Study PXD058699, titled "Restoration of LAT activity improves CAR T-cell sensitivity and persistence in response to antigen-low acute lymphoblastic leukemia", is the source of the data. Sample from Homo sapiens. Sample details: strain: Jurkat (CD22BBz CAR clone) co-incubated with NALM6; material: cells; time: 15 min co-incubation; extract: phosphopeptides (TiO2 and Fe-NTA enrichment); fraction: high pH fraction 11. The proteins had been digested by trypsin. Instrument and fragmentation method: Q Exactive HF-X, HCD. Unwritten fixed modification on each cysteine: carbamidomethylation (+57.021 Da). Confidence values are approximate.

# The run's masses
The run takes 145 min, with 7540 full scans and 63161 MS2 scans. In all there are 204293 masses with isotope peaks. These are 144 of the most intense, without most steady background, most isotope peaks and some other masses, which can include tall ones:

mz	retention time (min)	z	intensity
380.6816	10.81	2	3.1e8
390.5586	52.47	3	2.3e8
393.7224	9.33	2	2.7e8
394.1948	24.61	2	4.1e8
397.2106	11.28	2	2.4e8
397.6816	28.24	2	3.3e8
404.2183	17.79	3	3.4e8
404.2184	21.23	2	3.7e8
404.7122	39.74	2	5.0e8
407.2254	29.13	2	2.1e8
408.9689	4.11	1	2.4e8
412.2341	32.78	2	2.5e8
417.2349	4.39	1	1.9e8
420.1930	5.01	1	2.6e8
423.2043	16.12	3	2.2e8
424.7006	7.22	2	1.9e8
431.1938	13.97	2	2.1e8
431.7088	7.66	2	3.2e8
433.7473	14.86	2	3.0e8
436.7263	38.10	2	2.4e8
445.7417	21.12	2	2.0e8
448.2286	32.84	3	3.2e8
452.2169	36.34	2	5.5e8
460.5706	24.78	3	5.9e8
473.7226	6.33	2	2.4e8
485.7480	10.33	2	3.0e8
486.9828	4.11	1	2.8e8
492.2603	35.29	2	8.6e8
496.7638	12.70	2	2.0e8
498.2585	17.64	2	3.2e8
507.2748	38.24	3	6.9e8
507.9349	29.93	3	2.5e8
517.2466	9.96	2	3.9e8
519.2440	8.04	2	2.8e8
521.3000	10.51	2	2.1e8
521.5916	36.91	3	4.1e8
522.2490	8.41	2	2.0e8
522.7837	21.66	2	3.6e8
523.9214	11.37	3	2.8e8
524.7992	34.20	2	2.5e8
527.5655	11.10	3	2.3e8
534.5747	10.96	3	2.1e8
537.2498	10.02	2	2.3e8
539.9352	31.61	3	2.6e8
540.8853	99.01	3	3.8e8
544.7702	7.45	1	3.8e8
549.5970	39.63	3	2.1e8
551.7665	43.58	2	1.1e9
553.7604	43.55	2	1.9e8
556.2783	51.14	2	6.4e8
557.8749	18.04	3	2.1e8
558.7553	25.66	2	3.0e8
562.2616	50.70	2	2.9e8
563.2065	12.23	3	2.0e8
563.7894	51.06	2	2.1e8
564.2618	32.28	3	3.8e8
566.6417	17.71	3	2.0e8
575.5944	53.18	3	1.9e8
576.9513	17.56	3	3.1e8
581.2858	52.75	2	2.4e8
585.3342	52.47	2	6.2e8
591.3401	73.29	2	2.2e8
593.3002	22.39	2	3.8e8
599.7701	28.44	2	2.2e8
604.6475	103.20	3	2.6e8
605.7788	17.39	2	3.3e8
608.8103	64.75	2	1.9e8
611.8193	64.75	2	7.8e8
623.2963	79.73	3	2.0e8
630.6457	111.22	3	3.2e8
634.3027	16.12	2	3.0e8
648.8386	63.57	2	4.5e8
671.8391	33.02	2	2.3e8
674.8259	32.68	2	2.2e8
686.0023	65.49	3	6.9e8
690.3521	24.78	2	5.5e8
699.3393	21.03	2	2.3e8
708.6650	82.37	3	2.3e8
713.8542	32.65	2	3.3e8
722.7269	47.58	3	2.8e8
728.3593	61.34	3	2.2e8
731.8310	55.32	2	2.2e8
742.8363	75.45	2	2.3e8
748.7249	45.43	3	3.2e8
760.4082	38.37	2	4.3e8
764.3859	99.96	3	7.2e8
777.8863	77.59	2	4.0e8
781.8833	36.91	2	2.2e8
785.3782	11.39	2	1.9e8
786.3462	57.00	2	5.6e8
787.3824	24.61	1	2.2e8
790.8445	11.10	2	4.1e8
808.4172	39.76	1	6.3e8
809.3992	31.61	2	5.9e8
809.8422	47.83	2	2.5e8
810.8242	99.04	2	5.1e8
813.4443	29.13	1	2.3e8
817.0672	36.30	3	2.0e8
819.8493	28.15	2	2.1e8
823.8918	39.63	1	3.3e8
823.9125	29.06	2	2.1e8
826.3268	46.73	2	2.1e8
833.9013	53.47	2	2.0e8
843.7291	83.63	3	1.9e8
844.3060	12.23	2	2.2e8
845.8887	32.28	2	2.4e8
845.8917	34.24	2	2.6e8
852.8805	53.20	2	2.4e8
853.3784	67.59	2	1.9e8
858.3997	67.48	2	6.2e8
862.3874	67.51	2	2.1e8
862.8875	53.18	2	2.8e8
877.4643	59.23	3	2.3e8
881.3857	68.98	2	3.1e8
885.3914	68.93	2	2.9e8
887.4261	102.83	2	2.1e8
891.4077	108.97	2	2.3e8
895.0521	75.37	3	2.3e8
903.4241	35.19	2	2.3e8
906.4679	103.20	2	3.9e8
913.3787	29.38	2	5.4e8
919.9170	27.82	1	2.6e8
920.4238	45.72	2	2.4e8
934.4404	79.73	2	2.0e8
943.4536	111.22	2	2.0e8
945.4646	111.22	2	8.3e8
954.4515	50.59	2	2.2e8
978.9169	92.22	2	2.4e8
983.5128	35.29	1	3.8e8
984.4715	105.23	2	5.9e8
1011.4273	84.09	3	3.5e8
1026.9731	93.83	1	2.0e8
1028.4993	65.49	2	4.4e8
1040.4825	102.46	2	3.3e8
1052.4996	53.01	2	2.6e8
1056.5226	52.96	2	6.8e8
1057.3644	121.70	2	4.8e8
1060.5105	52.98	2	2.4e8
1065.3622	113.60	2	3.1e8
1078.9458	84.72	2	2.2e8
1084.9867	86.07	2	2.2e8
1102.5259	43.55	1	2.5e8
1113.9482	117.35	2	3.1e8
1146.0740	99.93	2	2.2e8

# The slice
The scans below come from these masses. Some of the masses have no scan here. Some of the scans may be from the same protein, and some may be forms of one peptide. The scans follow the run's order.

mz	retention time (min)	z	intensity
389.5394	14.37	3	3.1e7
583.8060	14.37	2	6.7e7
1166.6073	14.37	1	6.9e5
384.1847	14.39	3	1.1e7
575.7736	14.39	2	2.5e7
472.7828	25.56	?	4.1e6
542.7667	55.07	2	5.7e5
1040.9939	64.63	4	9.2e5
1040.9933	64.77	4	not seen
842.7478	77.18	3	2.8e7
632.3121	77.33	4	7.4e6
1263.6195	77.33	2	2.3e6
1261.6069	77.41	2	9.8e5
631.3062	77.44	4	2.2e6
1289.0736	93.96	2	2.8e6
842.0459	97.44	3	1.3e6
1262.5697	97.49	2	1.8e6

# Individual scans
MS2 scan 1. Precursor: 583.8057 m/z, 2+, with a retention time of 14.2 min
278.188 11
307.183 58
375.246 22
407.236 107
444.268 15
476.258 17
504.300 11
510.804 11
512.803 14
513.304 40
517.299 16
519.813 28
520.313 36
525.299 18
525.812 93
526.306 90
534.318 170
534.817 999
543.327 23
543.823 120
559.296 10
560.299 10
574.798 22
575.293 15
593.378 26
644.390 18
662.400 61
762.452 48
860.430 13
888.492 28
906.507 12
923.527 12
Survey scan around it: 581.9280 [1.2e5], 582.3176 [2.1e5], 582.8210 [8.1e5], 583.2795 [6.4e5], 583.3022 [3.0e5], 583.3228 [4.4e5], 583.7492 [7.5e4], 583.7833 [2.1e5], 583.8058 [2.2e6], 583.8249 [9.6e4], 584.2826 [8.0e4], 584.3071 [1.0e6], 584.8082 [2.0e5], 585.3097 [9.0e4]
Fragment matches:
  407.236 y3
  860.430 y7
  307.183 b3
  593.378 b6
  476.258 y4-98
  762.452 y7-98
  662.400 b7-98
  888.492 b9-98
  534.817 prec-98^2
  574.798 prec-18^2
  575.293 prec-17^2
Top candidate: GSR(+6)PGK(+4)S(ph)PER(+6) (prob. 0.75) / another sequence or form (prob. 0.25)

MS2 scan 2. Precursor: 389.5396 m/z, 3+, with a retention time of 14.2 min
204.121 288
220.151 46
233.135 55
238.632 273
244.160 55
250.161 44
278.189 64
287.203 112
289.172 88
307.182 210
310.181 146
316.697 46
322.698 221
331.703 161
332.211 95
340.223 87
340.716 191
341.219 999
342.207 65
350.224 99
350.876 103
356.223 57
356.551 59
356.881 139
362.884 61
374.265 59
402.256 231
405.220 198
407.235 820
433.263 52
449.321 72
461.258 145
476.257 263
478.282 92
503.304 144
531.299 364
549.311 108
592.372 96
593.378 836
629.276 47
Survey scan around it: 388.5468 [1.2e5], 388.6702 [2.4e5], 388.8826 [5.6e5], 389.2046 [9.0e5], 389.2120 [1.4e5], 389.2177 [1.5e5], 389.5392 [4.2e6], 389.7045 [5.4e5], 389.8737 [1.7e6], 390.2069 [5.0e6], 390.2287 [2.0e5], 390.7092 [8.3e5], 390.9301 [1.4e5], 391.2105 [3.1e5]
Fragment matches:
  310.181 y2
  407.235 y3
  204.121 y3^2
  307.182 b3
  461.258 b5
  593.378 b6
  476.257 y4-98
  238.632 y4-98^2
  289.172 b3-18
  331.703 b7-98^2
  433.263 a5
  356.881 prec-98^3
  250.161 int SR(+6)
  287.203 int PGK(+4)
  449.321 int R(+6)PGK(+4)
Top candidate: GSR(+6)PGK(+4)S(ph)PER(+6) (prob. 0.99)

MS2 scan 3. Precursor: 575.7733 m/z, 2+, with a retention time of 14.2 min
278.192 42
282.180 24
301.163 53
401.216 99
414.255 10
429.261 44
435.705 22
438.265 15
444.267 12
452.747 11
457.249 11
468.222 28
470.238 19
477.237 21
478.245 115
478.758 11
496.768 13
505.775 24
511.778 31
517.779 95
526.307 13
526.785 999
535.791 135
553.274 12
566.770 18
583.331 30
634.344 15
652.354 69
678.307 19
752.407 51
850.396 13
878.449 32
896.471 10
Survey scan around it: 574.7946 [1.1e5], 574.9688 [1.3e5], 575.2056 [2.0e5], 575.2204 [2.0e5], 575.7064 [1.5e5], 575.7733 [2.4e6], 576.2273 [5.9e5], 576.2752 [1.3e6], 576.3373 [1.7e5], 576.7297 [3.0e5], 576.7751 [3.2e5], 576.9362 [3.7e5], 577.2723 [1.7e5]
Fragment matches:
  401.216 y3
  850.396 y7
  301.163 b3
  583.331 b6
  470.238 y4-98
  678.307 y5-18
  752.407 y7-98
  652.354 b7-98
  878.449 b9-98
  526.785 prec-98^2
  566.770 prec-18^2
Top candidate: GSRPGKS(ph)PER (prob. 0.90)

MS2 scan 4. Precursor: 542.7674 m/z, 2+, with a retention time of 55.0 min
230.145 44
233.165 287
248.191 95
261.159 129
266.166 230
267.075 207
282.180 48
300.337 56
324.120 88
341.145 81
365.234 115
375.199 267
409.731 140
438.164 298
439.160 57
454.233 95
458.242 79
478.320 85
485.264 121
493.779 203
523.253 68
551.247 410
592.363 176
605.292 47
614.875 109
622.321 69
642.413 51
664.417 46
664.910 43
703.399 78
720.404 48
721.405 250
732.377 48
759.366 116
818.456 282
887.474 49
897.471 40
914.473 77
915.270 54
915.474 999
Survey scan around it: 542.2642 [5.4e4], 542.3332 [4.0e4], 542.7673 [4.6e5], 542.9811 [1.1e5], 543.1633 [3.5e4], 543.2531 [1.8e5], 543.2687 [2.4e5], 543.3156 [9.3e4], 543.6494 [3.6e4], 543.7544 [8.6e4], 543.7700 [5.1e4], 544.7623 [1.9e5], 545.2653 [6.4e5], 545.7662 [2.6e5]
Fragment matches:
  266.166 y2
  365.234 y3
  478.320 y4
  592.363 y5
  721.405 y6
  818.456 y7
  409.731 y7^2
  267.075 b2
  703.399 y6-18
  887.474 y8-98
  622.321 b6-98
  493.779 prec-98^2
  341.145 int PEN
  454.233 int PENL
Top candidate: VS(ph)PENLVDK(+4) (prob. 0.99)

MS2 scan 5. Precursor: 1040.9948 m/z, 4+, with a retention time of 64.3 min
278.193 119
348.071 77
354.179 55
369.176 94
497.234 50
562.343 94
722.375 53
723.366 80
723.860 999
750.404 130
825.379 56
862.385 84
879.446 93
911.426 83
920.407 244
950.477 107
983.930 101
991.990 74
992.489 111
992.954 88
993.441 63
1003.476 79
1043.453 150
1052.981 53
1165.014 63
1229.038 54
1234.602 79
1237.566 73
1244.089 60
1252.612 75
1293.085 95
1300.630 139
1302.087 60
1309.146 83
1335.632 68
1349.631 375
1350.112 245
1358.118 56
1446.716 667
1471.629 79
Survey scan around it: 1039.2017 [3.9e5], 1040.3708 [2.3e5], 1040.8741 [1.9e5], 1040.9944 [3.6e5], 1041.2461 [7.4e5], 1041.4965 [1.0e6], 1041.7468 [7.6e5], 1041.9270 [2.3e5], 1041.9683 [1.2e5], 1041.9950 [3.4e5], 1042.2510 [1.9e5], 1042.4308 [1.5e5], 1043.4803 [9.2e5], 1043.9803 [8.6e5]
Fragment matches:
  278.193 y2
  562.343 y5
  750.404 y7
  879.446 y8
  950.477 y9
  1252.612 y12
  1446.716 y14
  723.860 y14^2
  825.379 b7
  1237.566 b20^2
  1358.118 b22^2
  1234.602 y12-18
  1165.014 b19-17^2
  1229.038 b20-17^2
  1293.085 b21-17^2
  1309.146 b22-98^2
  354.179 int PQQ
  369.176 int PPSS
  497.234 int PPSSQ
Top candidate: QYEGPLHHYR(+6)PQQES(ph)PSPQQQLPPSSQAEGMGQVPR(+6) (prob. 0.45) / QYEGPLHHYR(+6)PQQESPS(ph)PQQQLPPSSQAEGMGQVPR(+6) (prob. 0.40) / another sequence or form (prob. 0.15)

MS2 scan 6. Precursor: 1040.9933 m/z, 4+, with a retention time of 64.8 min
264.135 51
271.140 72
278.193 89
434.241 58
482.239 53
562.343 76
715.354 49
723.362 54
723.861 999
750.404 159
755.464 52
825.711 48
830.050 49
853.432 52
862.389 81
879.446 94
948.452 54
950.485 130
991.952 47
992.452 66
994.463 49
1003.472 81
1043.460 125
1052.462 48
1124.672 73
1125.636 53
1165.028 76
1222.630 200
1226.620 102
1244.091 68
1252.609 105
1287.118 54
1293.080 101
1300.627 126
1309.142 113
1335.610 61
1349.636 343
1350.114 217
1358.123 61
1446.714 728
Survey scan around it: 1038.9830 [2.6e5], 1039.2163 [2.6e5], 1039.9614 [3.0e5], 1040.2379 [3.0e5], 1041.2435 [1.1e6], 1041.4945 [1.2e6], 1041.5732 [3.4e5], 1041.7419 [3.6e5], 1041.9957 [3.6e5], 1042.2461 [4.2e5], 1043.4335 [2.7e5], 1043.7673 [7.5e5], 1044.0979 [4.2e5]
Fragment matches:
  278.193 y2
  562.343 y5
  750.404 y7
  879.446 y8
  950.485 y9
  1252.609 y12
  1446.714 y14
  723.861 y14^2
  1358.123 b22^2
  715.354 y14-17^2
  1052.462 b17-17^2
  1293.080 b21-17^2
  1309.142 b22-98^2
  264.135 a2
  482.239 int PQQQ
Top candidate: QYEGPLHHYR(+6)PQQES(ph)PSPQQQLPPSSQAEGMGQVPR(+6) (prob. 0.30) / QYEGPLHHYR(+6)PQQESPS(ph)PQQQLPPSSQAEGMGQVPR(+6) (prob. 0.25) / another sequence or form (prob. 0.45)

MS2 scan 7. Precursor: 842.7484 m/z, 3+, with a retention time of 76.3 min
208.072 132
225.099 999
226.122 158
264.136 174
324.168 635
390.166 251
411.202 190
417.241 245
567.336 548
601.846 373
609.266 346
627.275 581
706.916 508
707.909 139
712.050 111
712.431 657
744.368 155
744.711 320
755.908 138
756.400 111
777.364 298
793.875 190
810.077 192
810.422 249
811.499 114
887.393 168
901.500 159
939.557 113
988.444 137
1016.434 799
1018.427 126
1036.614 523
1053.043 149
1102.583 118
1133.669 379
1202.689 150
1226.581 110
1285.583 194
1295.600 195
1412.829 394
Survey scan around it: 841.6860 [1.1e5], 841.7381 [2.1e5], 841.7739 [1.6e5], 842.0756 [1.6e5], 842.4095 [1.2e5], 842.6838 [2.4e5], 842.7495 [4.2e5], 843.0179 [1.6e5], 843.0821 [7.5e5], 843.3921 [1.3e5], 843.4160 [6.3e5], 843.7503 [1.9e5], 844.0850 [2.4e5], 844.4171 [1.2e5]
Fragment matches:
  417.241 y3
  712.431 y6
  811.499 y7
  939.557 y8
  1036.614 y9
  1133.669 y10
  567.336 y10^2
  755.908 y13^2
  225.099 b2
  324.168 b3
  411.202 b4
  627.275 b6
  887.393 b8
  1016.434 b9
  1226.581 b11
  1202.689 y11-98
  601.846 y11-98^2
  1412.829 y13-98
  706.916 y13-98^2
  901.500 y16-98^2
  1053.043 y19-98^2
  1102.583 y20-98^2
  609.266 b6-18
  1295.600 b12-98
  988.444 a9
  390.166 int EPY
Top candidate: SHVSSEPYEPIS(ph)PPQVPVVHEK(+4) (prob. 0.99)

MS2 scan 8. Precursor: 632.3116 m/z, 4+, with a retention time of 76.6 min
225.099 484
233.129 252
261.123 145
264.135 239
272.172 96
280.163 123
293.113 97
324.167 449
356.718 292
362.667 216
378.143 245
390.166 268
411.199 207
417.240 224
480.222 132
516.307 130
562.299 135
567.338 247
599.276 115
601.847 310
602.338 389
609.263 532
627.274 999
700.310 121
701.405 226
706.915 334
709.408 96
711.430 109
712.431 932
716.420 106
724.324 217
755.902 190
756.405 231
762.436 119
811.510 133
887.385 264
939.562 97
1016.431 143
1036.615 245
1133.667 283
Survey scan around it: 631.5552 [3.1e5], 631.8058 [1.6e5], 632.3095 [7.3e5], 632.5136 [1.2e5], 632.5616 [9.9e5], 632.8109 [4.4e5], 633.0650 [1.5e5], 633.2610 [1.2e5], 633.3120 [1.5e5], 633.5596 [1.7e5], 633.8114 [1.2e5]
The same neutral mass as scan 7, in a different charge state and at about the same time. Shared peaks include that scan's b9, y3, y6, y8, y9, y10, y10^2 and y13^2.
Fragment matches:
  417.240 y3
  516.307 y4
  712.431 y6
  356.718 y6^2
  939.562 y8
  1036.615 y9
  1133.667 y10
  567.338 y10^2
  755.902 y13^2
  225.099 b2
  324.167 b3
  411.199 b4
  627.274 b6
  724.324 b7
  362.667 b7^2
  887.385 b8
  1016.431 b9
  601.847 y11-98^2
  706.915 y13-98^2
  480.222 b5-18
  609.263 b6-18
  599.276 a6
  233.129 int PY-28
  261.123 int PY
  293.113 int YE
  378.143 int PIS(ph)
  390.166 int EPY
  562.299 int PVVHE
  700.310 int PIS(ph)PPQ
  756.405 y13^2 isotope
Top candidate: SHVSSEPYEPIS(ph)PPQVPVVHEK(+4) (prob. 0.99)

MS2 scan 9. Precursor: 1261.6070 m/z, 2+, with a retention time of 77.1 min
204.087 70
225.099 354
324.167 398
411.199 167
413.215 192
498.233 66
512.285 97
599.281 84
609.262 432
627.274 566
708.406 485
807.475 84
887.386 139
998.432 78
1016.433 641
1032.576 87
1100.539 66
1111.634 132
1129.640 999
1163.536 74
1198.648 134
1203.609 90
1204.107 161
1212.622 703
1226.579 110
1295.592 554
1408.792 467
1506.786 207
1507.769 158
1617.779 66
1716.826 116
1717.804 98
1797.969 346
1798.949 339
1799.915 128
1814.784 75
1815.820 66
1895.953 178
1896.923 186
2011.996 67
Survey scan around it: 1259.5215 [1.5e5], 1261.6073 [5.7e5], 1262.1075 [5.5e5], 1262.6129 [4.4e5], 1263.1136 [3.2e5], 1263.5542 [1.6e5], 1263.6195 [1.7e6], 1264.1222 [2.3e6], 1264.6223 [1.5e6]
Against scan 8, this peptide measures about 4.02 Da lighter. Shared peaks include that scan's b2, b3, b4, b6, b8 and b9. Shifted by that mass: that scan's y3 to 413.215, y4 to 512.285, y6 to 708.406, y9 to 1032.576, y10 to 1129.640.
Fragment matches:
  413.215 y3
  512.285 y4
  708.406 y6
  807.475 y7
  1032.576 y9
  1129.640 y10
  1506.786 y13
  225.099 b2
  324.167 b3
  411.199 b4
  498.233 b5
  627.274 b6
  887.386 b8
  1016.433 b9
  1226.579 b11
  1111.634 y10-18
  1408.792 y13-98
  1797.969 y16-98
  609.262 b6-18
  998.432 b9-18
  1295.592 b12-98
  1716.826 b16-98
  599.281 a6
  1212.622 prec-98^2
Top candidate: SHVSSEPYEPIS(ph)PPQVPVVHEK (prob. 0.99)

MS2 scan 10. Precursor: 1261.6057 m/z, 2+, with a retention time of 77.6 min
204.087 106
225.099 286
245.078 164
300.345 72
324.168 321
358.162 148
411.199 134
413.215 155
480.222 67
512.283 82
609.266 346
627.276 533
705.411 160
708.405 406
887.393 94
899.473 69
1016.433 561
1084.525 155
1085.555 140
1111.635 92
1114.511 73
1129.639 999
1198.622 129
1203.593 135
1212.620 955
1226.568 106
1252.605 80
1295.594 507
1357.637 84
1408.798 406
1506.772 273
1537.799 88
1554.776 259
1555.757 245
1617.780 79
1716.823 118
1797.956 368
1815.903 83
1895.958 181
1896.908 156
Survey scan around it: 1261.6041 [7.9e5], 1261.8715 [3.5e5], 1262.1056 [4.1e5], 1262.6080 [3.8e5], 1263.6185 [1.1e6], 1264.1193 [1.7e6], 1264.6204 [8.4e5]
Same precursor as scan 9 and at about the same time. Recurring here: that scan's b8, b9, b11, y3, y4, y6, y10 and y13.
Fragment matches:
  413.215 y3
  512.283 y4
  708.405 y6
  1129.639 y10
  1506.772 y13
  225.099 b2
  324.168 b3
  411.199 b4
  627.276 b6
  887.393 b8
  1016.433 b9
  1226.568 b11
  1111.635 y10-18
  1408.798 y13-98
  1797.956 y16-98
  899.473 y16-98^2
  480.222 b5-18
  609.266 b6-18
  1295.594 b12-98
  1716.823 b16-98
  1212.620 prec-98^2
  1252.605 prec-18^2
Top candidate: SHVSSEPYEPIS(ph)PPQVPVVHEK (prob. 0.99)

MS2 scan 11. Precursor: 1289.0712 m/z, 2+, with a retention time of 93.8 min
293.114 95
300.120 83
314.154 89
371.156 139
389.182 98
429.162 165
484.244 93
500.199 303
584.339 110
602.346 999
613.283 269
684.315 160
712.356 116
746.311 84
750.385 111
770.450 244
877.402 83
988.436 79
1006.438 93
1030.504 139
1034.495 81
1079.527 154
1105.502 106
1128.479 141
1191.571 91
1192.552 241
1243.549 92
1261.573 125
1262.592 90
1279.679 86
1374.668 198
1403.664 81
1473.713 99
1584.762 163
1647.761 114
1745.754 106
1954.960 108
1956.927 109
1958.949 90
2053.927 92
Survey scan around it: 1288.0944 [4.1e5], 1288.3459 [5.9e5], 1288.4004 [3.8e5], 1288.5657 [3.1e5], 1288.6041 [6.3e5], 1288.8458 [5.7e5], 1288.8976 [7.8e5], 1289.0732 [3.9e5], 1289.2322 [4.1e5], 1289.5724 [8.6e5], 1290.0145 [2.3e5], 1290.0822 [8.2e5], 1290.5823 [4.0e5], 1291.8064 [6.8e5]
Fragment matches:
  602.346 y5
  770.450 y7
  1192.552 y11
  293.114 b2
  877.402 b8
  1006.438 b9
  1105.502 b10
  584.339 y5-18
  1261.573 y12-98
  1374.668 y13-98
  1473.713 y14-98
  746.311 b7-18
  988.436 b9-18
  300.120 int PSD
  371.156 int PSDA
  484.244 int PSDAI
  613.283 int PSDAIE
Top candidate: YETPSDAIEVIS(ph)PASS(ph)PAPPQEK(+4) (prob. 0.75) / YETPSDAIEVIS(ph)PAS(ph)SPAPPQEK(+4) (prob. 0.15)

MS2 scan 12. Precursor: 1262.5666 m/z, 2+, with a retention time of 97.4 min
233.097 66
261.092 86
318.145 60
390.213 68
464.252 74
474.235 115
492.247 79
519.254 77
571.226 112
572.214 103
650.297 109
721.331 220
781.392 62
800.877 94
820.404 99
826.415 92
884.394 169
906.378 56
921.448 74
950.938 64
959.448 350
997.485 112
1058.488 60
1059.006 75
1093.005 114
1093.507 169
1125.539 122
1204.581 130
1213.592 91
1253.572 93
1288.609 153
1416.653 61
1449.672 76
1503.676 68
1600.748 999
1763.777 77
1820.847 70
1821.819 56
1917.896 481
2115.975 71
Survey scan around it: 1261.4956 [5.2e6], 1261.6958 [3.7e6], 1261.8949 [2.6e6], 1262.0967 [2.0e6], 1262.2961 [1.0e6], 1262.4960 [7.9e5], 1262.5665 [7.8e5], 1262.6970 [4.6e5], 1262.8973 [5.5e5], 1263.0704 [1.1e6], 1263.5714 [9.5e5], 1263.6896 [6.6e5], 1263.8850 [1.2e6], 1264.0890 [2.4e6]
Fragment matches:
  390.213 y3
  519.254 y4
  650.297 y5
  721.331 y6
  884.394 y7
  997.485 y8
  1125.539 y9
  1288.609 y10
  1416.653 y11
  1503.676 y12
  1600.748 y13
  800.877 y13^2
  1763.777 y14
  1820.847 y15
  1917.896 y16
  959.448 y16^2
  2115.975 y18
  1058.488 y18^2
  950.938 y16-17^2
  1093.005 y19-98^2
  826.415 b8-98
  906.378 b8-18
  1213.592 prec-98^2
  1253.572 prec-18^2
  233.097 int ME-28
  261.092 int ME
  318.145 int PGY
  1093.507 y19-98^2 isotope
Top candidate: QLS(ph)PTPGYPSQYQLYAMENTR (prob. 0.98)

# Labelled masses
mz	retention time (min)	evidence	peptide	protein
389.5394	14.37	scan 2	GSR(+6)PGK(+4)S(ph)PER(+6)	NCOR1
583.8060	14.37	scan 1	GSR(+6)PGK(+4)S(ph)PER(+6) (uncertain)	NCOR1, if the peptide is right
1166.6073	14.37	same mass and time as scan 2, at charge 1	GSR(+6)PGK(+4)S(ph)PER(+6)	NCOR1
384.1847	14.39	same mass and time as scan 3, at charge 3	GSRPGKS(ph)PER	NCOR1
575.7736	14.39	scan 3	GSRPGKS(ph)PER	NCOR1
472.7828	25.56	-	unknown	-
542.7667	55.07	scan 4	VS(ph)PENLVDK(+4)	NCOR1
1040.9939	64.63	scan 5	QYEGPLHHYR(+6)PQQES(ph)PSPQQQLPPSSQAEGMGQVPR(+6) (site uncertain)	NCOR1
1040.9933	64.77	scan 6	QYEGPLHHYR(+6)PQQES(ph)PSPQQQLPPSSQAEGMGQVPR(+6) (only a guess)	NCOR1, if the peptide is right
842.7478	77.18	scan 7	SHVSSEPYEPIS(ph)PPQVPVVHEK(+4)	NCOR1
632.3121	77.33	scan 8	SHVSSEPYEPIS(ph)PPQVPVVHEK(+4)	NCOR1
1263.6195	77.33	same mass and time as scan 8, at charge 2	SHVSSEPYEPIS(ph)PPQVPVVHEK(+4)	NCOR1
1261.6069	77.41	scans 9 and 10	SHVSSEPYEPIS(ph)PPQVPVVHEK	NCOR1
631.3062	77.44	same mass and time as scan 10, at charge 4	SHVSSEPYEPIS(ph)PPQVPVVHEK	NCOR1
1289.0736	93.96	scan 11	YETPSDAIEVIS(ph)PASS(ph)PAPPQEK(+4) (site uncertain)	NCOR1
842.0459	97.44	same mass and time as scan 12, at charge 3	QLS(ph)PTPGYPSQYQLYAMENTR	NCOR1
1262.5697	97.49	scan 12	QLS(ph)PTPGYPSQYQLYAMENTR	NCOR1

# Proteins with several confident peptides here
- Scans 2, 3, 4, 5, 7, 8, 9, 10, 11 and 12: 6 peptides of Nuclear receptor corepressor 1 (NCOR1, O75376). These scans cover residues 1590-1610, 1966-1988, 2009-2044, 2119-2127 and 2130-2161 of its 2440 residues. Scans 1 and 6 may belong here too.